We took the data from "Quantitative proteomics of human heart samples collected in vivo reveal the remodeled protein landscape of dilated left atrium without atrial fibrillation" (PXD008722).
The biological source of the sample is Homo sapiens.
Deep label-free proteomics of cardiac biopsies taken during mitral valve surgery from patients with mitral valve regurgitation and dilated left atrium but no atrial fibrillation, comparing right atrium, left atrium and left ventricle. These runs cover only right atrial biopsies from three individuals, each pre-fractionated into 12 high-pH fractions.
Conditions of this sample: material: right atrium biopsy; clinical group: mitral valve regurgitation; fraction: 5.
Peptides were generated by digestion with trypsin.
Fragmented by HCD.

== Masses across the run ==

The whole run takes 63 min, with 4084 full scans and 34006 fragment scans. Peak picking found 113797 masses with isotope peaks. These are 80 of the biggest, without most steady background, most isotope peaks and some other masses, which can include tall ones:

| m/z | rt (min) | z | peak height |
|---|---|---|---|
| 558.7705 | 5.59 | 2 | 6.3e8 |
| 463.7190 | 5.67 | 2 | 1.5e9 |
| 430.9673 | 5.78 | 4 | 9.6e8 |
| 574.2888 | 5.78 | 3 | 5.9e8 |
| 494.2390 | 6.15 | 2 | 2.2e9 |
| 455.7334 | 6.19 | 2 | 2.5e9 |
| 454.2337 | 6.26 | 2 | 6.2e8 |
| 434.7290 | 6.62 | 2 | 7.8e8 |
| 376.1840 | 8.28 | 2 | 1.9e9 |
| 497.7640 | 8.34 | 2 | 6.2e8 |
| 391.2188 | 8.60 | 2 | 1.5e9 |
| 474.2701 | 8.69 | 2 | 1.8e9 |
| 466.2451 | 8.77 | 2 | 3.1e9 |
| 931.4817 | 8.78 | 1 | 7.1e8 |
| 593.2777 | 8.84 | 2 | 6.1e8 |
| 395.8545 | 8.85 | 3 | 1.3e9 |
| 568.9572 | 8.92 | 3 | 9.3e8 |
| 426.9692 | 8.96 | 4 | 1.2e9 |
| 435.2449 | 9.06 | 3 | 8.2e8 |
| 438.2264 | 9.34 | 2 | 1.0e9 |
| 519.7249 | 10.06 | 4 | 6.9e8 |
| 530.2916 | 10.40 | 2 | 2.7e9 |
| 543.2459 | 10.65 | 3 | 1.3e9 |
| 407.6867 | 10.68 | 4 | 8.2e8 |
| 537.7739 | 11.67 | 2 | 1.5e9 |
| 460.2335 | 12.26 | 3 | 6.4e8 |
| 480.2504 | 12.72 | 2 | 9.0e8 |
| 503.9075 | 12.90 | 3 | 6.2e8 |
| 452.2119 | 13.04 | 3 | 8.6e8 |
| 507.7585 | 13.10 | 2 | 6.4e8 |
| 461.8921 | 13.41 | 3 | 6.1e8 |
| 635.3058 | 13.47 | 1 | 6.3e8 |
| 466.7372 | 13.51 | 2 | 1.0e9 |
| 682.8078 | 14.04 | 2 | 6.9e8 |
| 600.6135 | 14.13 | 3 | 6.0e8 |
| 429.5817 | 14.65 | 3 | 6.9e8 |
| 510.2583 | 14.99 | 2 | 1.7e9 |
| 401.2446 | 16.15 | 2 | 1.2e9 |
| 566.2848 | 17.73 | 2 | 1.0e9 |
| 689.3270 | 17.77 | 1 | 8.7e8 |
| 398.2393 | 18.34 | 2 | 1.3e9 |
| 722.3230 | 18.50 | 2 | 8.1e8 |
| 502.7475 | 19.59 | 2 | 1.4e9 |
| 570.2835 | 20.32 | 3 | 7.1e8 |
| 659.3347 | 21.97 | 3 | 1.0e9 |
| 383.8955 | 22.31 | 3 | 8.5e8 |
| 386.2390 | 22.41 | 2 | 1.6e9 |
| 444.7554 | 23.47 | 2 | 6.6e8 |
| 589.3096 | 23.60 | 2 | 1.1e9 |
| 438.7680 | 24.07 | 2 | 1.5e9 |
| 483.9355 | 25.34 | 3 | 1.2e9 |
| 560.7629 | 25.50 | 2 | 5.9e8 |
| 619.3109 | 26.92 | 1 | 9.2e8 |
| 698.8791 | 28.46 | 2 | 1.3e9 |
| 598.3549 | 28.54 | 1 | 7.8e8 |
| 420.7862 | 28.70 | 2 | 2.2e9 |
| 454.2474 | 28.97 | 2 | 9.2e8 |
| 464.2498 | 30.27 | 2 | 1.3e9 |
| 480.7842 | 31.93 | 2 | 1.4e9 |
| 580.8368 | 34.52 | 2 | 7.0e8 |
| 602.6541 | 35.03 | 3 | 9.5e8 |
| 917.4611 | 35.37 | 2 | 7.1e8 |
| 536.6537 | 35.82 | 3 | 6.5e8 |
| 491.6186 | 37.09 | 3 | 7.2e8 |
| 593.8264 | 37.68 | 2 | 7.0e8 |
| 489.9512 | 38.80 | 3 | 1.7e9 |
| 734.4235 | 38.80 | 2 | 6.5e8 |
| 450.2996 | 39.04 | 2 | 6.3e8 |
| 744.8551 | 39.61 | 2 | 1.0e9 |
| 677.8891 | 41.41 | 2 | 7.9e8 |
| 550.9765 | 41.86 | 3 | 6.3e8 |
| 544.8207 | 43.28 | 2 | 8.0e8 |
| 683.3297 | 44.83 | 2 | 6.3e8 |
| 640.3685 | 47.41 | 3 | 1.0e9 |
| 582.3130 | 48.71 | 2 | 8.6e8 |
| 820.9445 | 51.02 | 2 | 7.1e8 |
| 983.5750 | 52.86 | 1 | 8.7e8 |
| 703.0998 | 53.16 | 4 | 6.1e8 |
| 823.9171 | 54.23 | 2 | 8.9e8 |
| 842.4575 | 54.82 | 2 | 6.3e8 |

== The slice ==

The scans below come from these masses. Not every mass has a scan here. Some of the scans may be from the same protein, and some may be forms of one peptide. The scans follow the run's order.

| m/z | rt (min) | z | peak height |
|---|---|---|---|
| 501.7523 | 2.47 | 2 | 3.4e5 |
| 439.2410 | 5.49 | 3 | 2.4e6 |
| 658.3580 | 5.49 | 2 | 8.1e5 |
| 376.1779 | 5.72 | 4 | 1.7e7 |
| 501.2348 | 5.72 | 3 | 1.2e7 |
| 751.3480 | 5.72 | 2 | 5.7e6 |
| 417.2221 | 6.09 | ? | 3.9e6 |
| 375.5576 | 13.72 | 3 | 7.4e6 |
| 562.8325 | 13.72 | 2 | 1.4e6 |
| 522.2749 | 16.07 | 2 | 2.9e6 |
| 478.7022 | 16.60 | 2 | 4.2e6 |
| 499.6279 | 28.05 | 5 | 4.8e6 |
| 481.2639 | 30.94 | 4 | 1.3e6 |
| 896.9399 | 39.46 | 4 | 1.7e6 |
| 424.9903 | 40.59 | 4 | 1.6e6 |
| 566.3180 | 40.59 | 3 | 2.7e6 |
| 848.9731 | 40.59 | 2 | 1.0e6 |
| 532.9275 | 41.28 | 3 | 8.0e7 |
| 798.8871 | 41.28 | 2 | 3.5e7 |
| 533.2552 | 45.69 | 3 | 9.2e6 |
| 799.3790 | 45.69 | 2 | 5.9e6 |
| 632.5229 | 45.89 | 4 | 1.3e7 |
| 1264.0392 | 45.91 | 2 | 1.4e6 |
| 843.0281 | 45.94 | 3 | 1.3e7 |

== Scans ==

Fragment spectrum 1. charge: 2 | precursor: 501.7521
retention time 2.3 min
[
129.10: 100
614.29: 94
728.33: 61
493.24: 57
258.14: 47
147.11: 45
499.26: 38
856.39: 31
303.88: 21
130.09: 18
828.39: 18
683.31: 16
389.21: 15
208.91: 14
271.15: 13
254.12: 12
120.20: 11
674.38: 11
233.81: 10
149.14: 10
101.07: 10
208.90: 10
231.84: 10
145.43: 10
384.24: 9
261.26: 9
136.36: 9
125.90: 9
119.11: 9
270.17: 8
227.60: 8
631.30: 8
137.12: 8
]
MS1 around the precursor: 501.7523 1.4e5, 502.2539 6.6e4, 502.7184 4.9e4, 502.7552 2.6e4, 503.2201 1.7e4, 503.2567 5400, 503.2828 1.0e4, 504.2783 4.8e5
Fragment assignments: y1 +K at 147.11 | y3 +NQ at 389.21 | b2 +NR at 271.15 | b3 +I at 384.24 | b4 +N(+0.98) at 499.26 | b5 +D at 614.29 | b6 +N at 728.33 | b7 +Q at 856.39 | y1-18 at 129.10 | y1-17 at 130.09 | y2-17 at 258.14 | b2-17 at 254.12 | a7 at 828.39 | precursor-17^2 at 493.24 | Q immonium at 101.07
Match: NRIN(+0.98)DNQK (very strong)
Protein: Troponin T, cardiac muscle (TNNT2, P45379)

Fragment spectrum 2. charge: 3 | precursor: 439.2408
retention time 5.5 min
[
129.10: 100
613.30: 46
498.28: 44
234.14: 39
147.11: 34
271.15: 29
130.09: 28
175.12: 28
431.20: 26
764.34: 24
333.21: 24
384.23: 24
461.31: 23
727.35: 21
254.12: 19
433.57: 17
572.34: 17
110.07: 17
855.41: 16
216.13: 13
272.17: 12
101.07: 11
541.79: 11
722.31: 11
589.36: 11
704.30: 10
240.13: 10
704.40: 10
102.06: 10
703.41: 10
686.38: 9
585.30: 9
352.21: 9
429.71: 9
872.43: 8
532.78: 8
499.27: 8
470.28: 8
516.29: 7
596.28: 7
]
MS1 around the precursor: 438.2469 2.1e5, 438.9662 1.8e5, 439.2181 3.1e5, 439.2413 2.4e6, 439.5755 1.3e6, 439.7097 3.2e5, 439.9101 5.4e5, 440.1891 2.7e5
Relative to scan 1, this peptide measures about 313.21 Da heavier. Shared peaks include that scan's b2, b3 and y1.
Fragment assignments: y1 +K at 147.11 | y2 +S at 234.14 | y3 +V at 333.21 | y4 +K at 461.31 | y5 +Q at 589.36 | y6 +N at 703.41 | y6^2 at 352.21 | b2 +NR at 271.15 | b3 +I at 384.23 | b4 +N at 498.28 | b5 +D at 613.30 | b6 +N at 727.35 | b7 +Q at 855.41 | b9^2 +KV at 541.79 | b10^2 +S at 585.30 | y1-18 at 129.10 | y1-17 at 130.09 | y2-18 at 216.13 | y5-17 at 572.34 | y6-17 at 686.38 | b2-17 at 254.12 | b5-17 at 596.28 | b9-18^2 at 532.78 | precursor-17^3 at 433.57 | internal-RIND at 499.27 | Q immonium at 101.07
Match: NRINDNQKVSK (very strong)
Protein: Troponin T, cardiac muscle (TNNT2, P45379)

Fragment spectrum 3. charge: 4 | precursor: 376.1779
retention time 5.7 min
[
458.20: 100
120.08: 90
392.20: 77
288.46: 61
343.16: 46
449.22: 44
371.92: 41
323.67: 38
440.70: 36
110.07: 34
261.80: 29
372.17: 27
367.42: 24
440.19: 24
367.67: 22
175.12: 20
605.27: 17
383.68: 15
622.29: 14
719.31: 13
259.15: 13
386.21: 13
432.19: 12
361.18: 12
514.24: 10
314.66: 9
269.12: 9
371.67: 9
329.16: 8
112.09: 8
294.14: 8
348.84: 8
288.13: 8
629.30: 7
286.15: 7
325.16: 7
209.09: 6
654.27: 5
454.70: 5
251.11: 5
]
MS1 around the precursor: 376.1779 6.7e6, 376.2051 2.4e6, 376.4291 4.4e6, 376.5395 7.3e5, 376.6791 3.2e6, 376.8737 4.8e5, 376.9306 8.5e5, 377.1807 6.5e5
Fragment assignments: y1 +R at 175.12 | y3 +GE at 361.18 | y4^2 +R at 259.15 | y5^2 +E at 323.67 | y6^2 +H at 392.20 | y6^3 at 261.80 | y7^2 +N at 449.22 | y8^3 +F at 348.84 | b2 +ER at 286.15 | b4 +GD at 458.20 | b5 +F at 605.27 | b6 +N at 719.31 | y5-17 at 629.30 | y5-18^2 at 314.66 | y6-17^2 at 383.68 | y7-17^2 at 440.70 | y8-17^2 at 514.24 | b2-17 at 269.12 | b3-18 at 325.16 | b4-18 at 440.19 | precursor-18^4 at 371.67 | precursor-17^4 at 371.92 | internal-RGD at 329.16 | H immonium at 110.07 | R-17 immonium at 112.09 | F immonium at 120.08 | precursor-17^4 iso1 at 372.17
Match: ERGDFNHERGER (very strong)
Protein: Sodium/potassium-transporting ATPase subunit beta-1 (ATP1B1, P05026)

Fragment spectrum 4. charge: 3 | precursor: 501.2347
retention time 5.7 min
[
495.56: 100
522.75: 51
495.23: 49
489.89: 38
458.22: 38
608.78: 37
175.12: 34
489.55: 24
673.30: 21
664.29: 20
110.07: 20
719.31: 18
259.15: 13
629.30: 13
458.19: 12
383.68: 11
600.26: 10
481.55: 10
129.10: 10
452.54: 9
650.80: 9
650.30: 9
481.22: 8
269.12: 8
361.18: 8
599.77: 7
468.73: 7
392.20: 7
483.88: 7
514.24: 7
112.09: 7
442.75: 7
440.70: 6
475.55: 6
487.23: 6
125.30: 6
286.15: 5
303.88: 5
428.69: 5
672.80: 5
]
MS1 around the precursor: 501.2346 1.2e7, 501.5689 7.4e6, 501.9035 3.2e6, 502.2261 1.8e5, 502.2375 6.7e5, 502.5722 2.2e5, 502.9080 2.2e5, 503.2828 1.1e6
The same neutral mass as scan 3, at another charge and at about the same time. The peaks in common include scan 3's b2, b6, y1, y3, y4^2 and y6^2.
Fragment assignments: y1 +R at 175.12 | y3 +GE at 361.18 | y4^2 +R at 259.15 | y6^2 +HE at 392.20 | y8^2 +FN at 522.75 | y10^2 +GD at 608.78 | y11^3 +R at 458.22 | b2 +ER at 286.15 | b6 at 719.31 | b7^2 +H at 428.69 | b10^2 +ERG at 599.77 | b11^2 +E at 664.29 | y5-17 at 629.30 | y6-17^2 at 383.68 | y7-17^2 at 440.70 | y8-17^2 at 514.24 | y10-17^2 at 600.26 | b2-17 at 269.12 | precursor-18^3 at 495.23 | precursor-17^3 at 495.56 | H immonium at 110.07 | R-17 immonium at 112.09
Match: ERGDFNHERGER (very strong)
Protein: Sodium/potassium-transporting ATPase subunit beta-1 (ATP1B1, P05026)

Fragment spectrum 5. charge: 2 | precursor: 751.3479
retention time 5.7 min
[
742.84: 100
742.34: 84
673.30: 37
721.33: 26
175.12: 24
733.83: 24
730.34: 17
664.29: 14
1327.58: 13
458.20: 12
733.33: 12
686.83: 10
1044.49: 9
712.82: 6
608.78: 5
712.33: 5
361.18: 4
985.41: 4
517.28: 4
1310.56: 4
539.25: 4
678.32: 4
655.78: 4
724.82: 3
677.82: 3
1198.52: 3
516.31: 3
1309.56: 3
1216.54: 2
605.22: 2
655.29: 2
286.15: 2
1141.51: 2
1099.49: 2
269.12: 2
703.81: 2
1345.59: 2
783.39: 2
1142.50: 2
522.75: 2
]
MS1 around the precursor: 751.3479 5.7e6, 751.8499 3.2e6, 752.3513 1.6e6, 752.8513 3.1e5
Same neutral mass as scan 4, in a different charge state and at about the same time. Shared peaks include scan 4's b2, b11^2, y1, y3, y8^2 and y10^2.
Fragment assignments: y1 +R at 175.12 | y3 +GE at 361.18 | y4 +R at 517.28 | y6 +HE at 783.39 | y8 +FN at 1044.49 | y8^2 at 522.75 | y10 +GD at 1216.54 | y10^2 at 608.78 | y11^2 +R at 686.83 | b2 +ER at 286.15 | b4 +GD at 458.20 | b8 at 985.41 | b9 +R at 1141.51 | b10 +G at 1198.52 | b11 +E at 1327.58 | b11^2 at 664.29 | y9-17 at 1142.50 | y11-18^2 at 677.82 | y11-17^2 at 678.32 | b2-17 at 269.12 | b11-18 at 1309.56 | b11-17 at 1310.56 | b11-18^2 at 655.29 | b11-17^2 at 655.78 | precursor-18^2 at 742.34 | precursor-17^2 at 742.84
Match: ERGDFNHERGER (very strong)
Protein: Sodium/potassium-transporting ATPase subunit beta-1 (ATP1B1, P05026)

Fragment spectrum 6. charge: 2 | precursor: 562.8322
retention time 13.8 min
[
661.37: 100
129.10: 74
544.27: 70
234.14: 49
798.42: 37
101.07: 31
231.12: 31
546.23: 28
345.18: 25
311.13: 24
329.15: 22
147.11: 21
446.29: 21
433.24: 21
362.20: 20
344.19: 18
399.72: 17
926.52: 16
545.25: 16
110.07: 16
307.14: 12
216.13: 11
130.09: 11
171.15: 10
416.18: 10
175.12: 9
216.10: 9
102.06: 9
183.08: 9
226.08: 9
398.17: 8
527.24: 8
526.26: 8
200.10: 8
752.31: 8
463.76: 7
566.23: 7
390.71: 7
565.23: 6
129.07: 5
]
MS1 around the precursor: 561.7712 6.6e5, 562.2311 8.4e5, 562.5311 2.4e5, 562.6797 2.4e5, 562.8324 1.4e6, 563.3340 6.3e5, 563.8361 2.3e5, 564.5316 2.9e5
Fragment assignments: y1 +R at 175.12 | y5 at 661.37 | y6 +H at 798.42 | y6^2 at 399.72 | y7 +K at 926.52 | y7^2 at 463.76 | y6-18^2 at 390.71 | b4-18 at 446.29 | a2 at 171.15 | E immonium at 102.06 | H immonium at 110.07
Match: VVKHPIFER (very strong)
Protein: DnaJ homolog subfamily B member 11 (DNAJB11, Q9UBS4)

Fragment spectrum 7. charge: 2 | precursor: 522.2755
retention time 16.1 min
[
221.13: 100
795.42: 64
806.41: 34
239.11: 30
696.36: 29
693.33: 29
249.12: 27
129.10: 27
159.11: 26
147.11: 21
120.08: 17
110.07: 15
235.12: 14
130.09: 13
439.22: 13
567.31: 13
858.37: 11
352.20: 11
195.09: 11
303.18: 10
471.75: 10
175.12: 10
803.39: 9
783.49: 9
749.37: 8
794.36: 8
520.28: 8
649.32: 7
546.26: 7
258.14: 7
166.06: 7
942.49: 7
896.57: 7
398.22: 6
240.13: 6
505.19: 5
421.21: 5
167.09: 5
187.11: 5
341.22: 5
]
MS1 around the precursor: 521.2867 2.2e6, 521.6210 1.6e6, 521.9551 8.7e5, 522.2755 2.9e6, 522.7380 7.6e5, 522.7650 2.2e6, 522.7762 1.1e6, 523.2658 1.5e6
Fragment assignments: y1 +K at 147.11 | y3 +YE at 439.22 | y4 +K at 567.31 | y5 +E at 696.36 | y6 +V at 795.42 | y6^2 at 398.22 | y7 +F at 942.49 | y7^2 at 471.75 | b2 +TF at 249.12 | y1-18 at 129.10 | y1-17 at 130.09 | y2-18 at 258.14 | y3-18 at 421.21 | a2 at 221.13 | internal-VEKY at 520.28 | F immonium at 120.08
Match: TFVEKYEK (very strong)
Protein: Hsp90 co-chaperone Cdc37 (CDC37, Q16543)

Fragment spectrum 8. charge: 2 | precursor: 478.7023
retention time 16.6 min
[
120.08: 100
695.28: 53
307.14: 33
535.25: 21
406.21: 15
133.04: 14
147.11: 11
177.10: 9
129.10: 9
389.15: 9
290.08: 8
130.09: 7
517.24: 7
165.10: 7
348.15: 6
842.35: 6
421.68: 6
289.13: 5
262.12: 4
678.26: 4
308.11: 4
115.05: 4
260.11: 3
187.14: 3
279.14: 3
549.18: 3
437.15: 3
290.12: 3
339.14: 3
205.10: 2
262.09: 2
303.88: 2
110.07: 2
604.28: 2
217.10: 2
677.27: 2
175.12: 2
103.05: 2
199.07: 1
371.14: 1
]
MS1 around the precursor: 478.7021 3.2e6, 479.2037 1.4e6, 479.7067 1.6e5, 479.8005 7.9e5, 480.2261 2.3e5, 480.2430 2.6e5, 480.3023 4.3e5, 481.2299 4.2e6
Fragment assignments: no assignments
Match: no reliable match

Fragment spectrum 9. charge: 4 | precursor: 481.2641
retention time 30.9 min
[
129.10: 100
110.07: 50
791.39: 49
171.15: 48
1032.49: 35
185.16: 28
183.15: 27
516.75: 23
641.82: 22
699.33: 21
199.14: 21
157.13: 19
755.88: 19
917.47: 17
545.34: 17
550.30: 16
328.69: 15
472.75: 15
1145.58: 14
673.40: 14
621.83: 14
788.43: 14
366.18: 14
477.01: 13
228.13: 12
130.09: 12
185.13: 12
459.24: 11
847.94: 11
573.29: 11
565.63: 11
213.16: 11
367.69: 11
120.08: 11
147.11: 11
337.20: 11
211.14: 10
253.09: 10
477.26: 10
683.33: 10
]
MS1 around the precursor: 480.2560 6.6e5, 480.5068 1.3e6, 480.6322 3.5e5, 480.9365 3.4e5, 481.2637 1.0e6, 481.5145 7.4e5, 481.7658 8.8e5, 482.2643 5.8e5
Fragment assignments: y1 +K at 147.11 | y4 +LRE at 545.34 | y5 +Q at 673.40 | y5^2 at 337.20 | y6 +D at 788.43 | y7 +E at 917.47 | y7^2 at 459.24 | y8 +N(+0.98) at 1032.49 | y8^2 at 516.75 | y9 +L at 1145.58 | y9^2 at 573.29 | y10^2 +H at 641.82 | y11^2 +D at 699.33 | y12^2 +I at 755.88 | y13^2 +A at 791.39 | y14^2 +L at 847.94 | y14^3 at 565.63 | y1-18 at 129.10 | y1-17 at 130.09 | y5-17^2 at 328.69 | b2-17 at 211.14 | precursor-17^4 at 477.01 | internal-LA-28 at 157.13 | internal-LA at 185.13 | internal-VL-28 at 185.16 | internal-VL at 213.16 | internal-DH at 253.09 | internal-IDH at 366.18 | H immonium at 110.07 | precursor-17^4 iso1 at 477.26
Match: KVLAIDHLN(+0.98)EDQLREK (very strong)
Protein: Troponin T, cardiac muscle (TNNT2, P45379)

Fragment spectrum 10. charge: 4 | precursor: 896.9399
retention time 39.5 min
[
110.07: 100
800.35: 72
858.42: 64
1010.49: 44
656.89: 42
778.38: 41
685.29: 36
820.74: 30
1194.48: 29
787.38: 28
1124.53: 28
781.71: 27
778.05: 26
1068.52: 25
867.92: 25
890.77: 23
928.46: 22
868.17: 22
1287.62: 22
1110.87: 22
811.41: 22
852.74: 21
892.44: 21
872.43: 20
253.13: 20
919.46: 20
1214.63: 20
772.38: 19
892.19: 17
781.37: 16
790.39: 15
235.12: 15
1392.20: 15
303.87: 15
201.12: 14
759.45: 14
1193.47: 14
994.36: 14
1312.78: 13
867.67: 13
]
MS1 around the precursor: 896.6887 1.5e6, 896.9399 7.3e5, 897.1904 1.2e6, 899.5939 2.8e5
Fragment assignments: no assignments
Match: none found

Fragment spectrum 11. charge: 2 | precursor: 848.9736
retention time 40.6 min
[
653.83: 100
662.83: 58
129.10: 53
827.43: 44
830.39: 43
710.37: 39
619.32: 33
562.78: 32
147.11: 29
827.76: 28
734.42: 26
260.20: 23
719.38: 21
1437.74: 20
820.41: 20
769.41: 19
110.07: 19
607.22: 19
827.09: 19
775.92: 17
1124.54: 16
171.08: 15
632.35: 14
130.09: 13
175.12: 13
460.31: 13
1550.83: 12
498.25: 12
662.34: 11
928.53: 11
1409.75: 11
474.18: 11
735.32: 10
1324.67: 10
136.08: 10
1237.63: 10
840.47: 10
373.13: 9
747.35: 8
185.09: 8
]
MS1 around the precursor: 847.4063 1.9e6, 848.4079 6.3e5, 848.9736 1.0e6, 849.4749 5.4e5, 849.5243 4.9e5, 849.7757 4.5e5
Fragment assignments: y1 +K at 147.11 | y2 +L at 260.20 | y4 +SL at 460.31 | y8 at 928.53 | b5 at 632.35 | b6 +H at 769.41 | b8^2 +PE at 498.25 | b9 +E at 1124.54 | b9^2 at 562.78 | b10 +L at 1237.63 | b10^2 at 619.32 | b11 +S at 1324.67 | b11^2 at 662.83 | b12 +L at 1437.74 | b12^2 at 719.38 | b13 +L at 1550.83 | b13^2 at 775.92 | y1-18 at 129.10 | y1-17 at 130.09 | b11-18^2 at 653.83 | b12-18^2 at 710.37 | a12 at 1409.75 | H immonium at 110.07
Match: TFNIRHPEELSLLK (very strong)
Protein: Fermitin family homolog 2 (FERMT2, Q96AC1)

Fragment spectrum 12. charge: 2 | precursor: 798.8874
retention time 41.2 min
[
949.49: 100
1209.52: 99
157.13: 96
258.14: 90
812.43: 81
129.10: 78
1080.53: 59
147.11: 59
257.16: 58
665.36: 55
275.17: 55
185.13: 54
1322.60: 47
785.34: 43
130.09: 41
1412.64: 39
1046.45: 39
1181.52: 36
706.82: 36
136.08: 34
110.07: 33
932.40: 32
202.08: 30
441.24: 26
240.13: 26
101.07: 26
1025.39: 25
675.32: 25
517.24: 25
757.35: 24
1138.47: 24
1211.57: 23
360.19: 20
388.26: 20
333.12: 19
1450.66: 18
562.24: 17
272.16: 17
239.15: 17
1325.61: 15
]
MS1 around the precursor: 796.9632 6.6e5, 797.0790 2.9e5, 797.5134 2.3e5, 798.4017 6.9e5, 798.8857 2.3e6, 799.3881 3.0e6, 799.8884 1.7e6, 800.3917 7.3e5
Fragment assignments: y1 +K at 147.11 | y2 +Q at 275.17 | y3 +I at 388.26 | y6 +GGY at 665.36 | y7 +F at 812.43 | y8 +H at 949.49 | y9 +M at 1080.53 | y10 +M at 1211.57 | y11 +N at 1325.61 | y12 +S at 1412.64 | y12^2 at 706.82 | b2 +AL at 185.13 | b3 +S at 272.16 | b5 +NM at 517.24 | b7 +MH at 785.34 | b10 +FGG at 1046.45 | b11 +Y at 1209.52 | b12 +I at 1322.60 | b13 +Q at 1450.66 | y1-18 at 129.10 | y1-17 at 130.09 | y2-18 at 257.16 | y2-17 at 258.14 | a2 at 157.13 | a7 at 757.35 | a11 at 1181.52 | internal-SN at 202.08 | internal-SNM at 333.12 | Q immonium at 101.07 | H immonium at 110.07 | Y immonium at 136.08
Match: ALSNMMHFGGYIQK (very strong)
Protein: Troponin T, cardiac muscle (TNNT2, P45379)

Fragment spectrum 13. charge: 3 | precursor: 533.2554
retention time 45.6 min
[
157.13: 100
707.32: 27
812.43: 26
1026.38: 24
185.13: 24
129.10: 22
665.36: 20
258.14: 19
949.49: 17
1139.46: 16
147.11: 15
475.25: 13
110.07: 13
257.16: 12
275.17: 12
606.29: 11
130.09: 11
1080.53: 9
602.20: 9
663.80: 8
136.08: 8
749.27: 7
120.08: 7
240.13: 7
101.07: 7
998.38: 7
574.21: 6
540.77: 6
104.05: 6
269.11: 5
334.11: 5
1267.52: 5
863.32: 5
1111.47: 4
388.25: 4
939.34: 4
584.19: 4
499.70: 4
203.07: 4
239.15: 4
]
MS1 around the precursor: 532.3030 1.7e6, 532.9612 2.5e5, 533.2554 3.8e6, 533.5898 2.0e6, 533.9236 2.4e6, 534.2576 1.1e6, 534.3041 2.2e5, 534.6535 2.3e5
Compared with scan 12, the neutral mass is about 0.98 Da heavier. Recurring here: scan 12's b2, y1, y2, y3, y6, y7, y8 and y9. Shifted by that mass, divided by the ion's charge: scan 12's y12^2 to 707.32.
Fragment assignments: y1 +K at 147.11 | y2 +Q at 275.17 | y3 +I at 388.25 | y6 +GGY at 665.36 | y7 +F at 812.43 | y8 +H at 949.49 | y8^2 at 475.25 | y9 +M at 1080.53 | y9^2 at 540.77 | y10^2 +M at 606.29 | y11^2 +N(+0.98) at 663.80 | y12^2 +S at 707.32 | b2 +AL at 185.13 | y1-18 at 129.10 | y1-17 at 130.09 | y2-18 at 257.16 | y2-17 at 258.14 | a2 at 157.13 | internal-SN(+0.98) at 203.07 | internal-MH at 269.11 | internal-SN(+0.98)M at 334.11 | Q immonium at 101.07 | M immonium at 104.05 | H immonium at 110.07 | F immonium at 120.08 | Y immonium at 136.08
Match: ALSN(+0.98)MMHFGGYIQK (very strong)
Protein: Troponin T, cardiac muscle (TNNT2, P45379)

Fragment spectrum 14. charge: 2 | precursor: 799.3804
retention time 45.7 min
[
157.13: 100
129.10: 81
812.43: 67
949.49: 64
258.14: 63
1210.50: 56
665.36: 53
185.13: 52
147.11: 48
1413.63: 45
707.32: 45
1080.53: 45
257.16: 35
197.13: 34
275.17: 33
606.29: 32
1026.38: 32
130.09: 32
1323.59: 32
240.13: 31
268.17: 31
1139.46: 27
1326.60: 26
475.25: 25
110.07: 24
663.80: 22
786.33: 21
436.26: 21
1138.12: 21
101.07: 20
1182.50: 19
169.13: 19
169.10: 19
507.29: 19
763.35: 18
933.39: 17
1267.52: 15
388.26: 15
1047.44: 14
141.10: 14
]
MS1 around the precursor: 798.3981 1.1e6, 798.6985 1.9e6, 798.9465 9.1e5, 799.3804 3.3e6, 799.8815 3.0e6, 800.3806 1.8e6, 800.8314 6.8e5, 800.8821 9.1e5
The same neutral mass as scan 13, in a different charge state and at about the same time. The peaks in common include that scan's y6, y7, y8, y8^2, y9, y10^2, y11^2 and y12^2.
Fragment assignments: y1 +K at 147.11 | y2 +Q at 275.17 | y3 +I at 388.26 | y6 +GGY at 665.36 | y7 +F at 812.43 | y8 +H at 949.49 | y8^2 at 475.25 | y9 +M at 1080.53 | y10^2 +M at 606.29 | y11 +N(+0.98) at 1326.60 | y11^2 at 663.80 | y12 +S at 1413.63 | y12^2 at 707.32 | b2 +AL at 185.13 | b7 at 786.33 | b8 +F at 933.39 | b10 +GG at 1047.44 | b11 +Y at 1210.50 | b12 +I at 1323.59 | y1-18 at 129.10 | y1-17 at 130.09 | y2-18 at 257.16 | y2-17 at 258.14 | a2 at 157.13 | a11 at 1182.50 | Q immonium at 101.07 | H immonium at 110.07
Match: ALSN(+0.98)MMHFGGYIQK (very strong)
Protein: Troponin T, cardiac muscle (TNNT2, P45379)

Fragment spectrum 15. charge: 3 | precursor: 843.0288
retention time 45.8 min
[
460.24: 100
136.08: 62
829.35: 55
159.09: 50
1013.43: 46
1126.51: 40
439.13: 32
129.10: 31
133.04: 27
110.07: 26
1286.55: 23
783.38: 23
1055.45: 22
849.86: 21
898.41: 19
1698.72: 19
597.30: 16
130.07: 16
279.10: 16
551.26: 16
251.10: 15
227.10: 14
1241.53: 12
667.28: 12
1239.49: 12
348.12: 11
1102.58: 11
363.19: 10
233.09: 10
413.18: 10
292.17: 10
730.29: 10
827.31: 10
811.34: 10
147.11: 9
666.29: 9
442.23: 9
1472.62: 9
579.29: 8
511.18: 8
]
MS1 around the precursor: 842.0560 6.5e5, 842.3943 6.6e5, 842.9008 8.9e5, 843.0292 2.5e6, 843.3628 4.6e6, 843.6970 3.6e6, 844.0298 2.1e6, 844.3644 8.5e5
Fragment assignments: y1 +K at 147.11 | y3 +SE at 363.19 | y4 +P at 460.24 | y5 +H at 597.30 | y6 +W at 783.38 | y7 +D at 898.41 | y8 +D at 1013.43 | y9 +L at 1126.51 | y10 +C(+57.02) at 1286.55 | y11 +W at 1472.62 | y13 +PE at 1698.72 | y13^2 at 849.86 | b2 +YD at 279.10 | b3 +C(+57.02) at 439.13 | b5 +YK at 730.29 | b6 +V at 829.35 | b8 +PE at 1055.45 | b9 +W at 1241.53 | y1-18 at 129.10 | y4-18 at 442.23 | y5-18 at 579.29 | b6-18 at 811.34 | a2 at 251.10 | internal-PE at 227.10 | internal-YK at 292.17 | internal-PEW at 413.18 | internal-C(+57.02)YKV at 551.26 | H immonium at 110.07 | C(cam) immonium at 133.04 | Y immonium at 136.08 | W immonium at 159.09
Match: YDC(+57.02)YKVPEWC(+57.02)LDDWHPSEK (very strong)
Protein: NADH dehydrogenase [ubiquinone] 1 beta subcomplex subunit 9 (NDUFB9, Q9Y6M9)

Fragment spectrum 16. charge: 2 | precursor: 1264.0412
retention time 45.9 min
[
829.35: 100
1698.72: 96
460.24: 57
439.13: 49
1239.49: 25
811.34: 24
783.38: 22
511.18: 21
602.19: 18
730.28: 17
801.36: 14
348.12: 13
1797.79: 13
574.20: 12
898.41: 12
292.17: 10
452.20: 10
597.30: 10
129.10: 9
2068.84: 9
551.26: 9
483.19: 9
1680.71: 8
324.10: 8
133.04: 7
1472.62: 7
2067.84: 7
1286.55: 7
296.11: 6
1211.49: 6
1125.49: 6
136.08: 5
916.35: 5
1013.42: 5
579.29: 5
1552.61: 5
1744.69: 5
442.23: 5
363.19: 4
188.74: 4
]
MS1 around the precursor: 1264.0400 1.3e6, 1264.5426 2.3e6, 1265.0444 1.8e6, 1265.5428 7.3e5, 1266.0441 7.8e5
The same neutral mass as scan 15, at another charge and at about the same time. The peaks in common include scan 15's y4, y5, y6, y7, y8, y10, y11 and y13.
Fragment assignments: y3 +SEK at 363.19 | y4 +P at 460.24 | y5 +H at 597.30 | y6 +W at 783.38 | y7 +D at 898.41 | y8 +D at 1013.42 | y10 +C(+57.02)L at 1286.55 | y11 +W at 1472.62 | y13 +PE at 1698.72 | y14 +V at 1797.79 | b3 +YDC(+57.02) at 439.13 | b4 +Y at 602.19 | b5 +K at 730.28 | b6 +V at 829.35 | b13 at 1744.69 | b15 +WH at 2067.84 | y1-18 at 129.10 | y4-18 at 442.23 | y5-18 at 579.29 | y13-18 at 1680.71 | b6-18 at 811.34 | a4 at 574.20 | a6 at 801.36 | internal-YK at 292.17 | internal-C(+57.02)Y-28 at 296.11 | internal-C(+57.02)Y at 324.10 | internal-C(+57.02)YK at 452.20 | internal-C(+57.02)YKV at 551.26 | C(cam) immonium at 133.04 | Y immonium at 136.08 | b15 iso1 at 2068.84
Match: YDC(+57.02)YKVPEWC(+57.02)LDDWHPSEK (very strong)
Protein: NADH dehydrogenase [ubiquinone] 1 beta subcomplex subunit 9 (NDUFB9, Q9Y6M9)

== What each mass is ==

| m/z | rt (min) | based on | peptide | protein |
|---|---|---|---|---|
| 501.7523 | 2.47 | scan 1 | NRIN(+0.98)DNQK | TNNT2 |
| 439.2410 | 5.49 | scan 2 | NRINDNQKVSK | TNNT2 |
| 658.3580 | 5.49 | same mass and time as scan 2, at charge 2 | NRINDNQKVSK | TNNT2 |
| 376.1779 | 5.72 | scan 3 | ERGDFNHERGER | ATP1B1 |
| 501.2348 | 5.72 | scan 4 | ERGDFNHERGER | ATP1B1 |
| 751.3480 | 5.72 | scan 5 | ERGDFNHERGER | ATP1B1 |
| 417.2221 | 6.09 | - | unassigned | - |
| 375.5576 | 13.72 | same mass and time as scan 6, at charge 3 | VVKHPIFER | DNAJB11 |
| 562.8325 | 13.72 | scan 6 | VVKHPIFER | DNAJB11 |
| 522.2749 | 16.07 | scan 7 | TFVEKYEK | CDC37 |
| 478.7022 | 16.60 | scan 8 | unassigned | - |
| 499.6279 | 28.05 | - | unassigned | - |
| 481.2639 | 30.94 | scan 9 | KVLAIDHLN(+0.98)EDQLREK | TNNT2 |
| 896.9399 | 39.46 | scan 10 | unassigned | - |
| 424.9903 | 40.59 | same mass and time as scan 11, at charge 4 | TFNIRHPEELSLLK | FERMT2 |
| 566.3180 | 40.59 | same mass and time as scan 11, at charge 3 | TFNIRHPEELSLLK | FERMT2 |
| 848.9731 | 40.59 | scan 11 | TFNIRHPEELSLLK | FERMT2 |
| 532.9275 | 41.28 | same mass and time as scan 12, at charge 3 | ALSNMMHFGGYIQK | TNNT2 |
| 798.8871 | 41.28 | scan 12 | ALSNMMHFGGYIQK | TNNT2 |
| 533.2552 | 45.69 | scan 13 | ALSN(+0.98)MMHFGGYIQK | TNNT2 |
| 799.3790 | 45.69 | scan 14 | ALSN(+0.98)MMHFGGYIQK | TNNT2 |
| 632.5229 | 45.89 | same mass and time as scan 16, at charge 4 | YDC(+57.02)YKVPEWC(+57.02)LDDWHPSEK | NDUFB9 |
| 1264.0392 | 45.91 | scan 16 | YDC(+57.02)YKVPEWC(+57.02)LDDWHPSEK | NDUFB9 |
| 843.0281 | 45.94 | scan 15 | YDC(+57.02)YKVPEWC(+57.02)LDDWHPSEK | NDUFB9 |

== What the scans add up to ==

- Scans 1, 2, 9, 12, 13 and 14: 4 peptides of Troponin T, cardiac muscle (TNNT2, P45379). These scans cover residues 187-200, 227-242 and 276-286 of its 298 residues.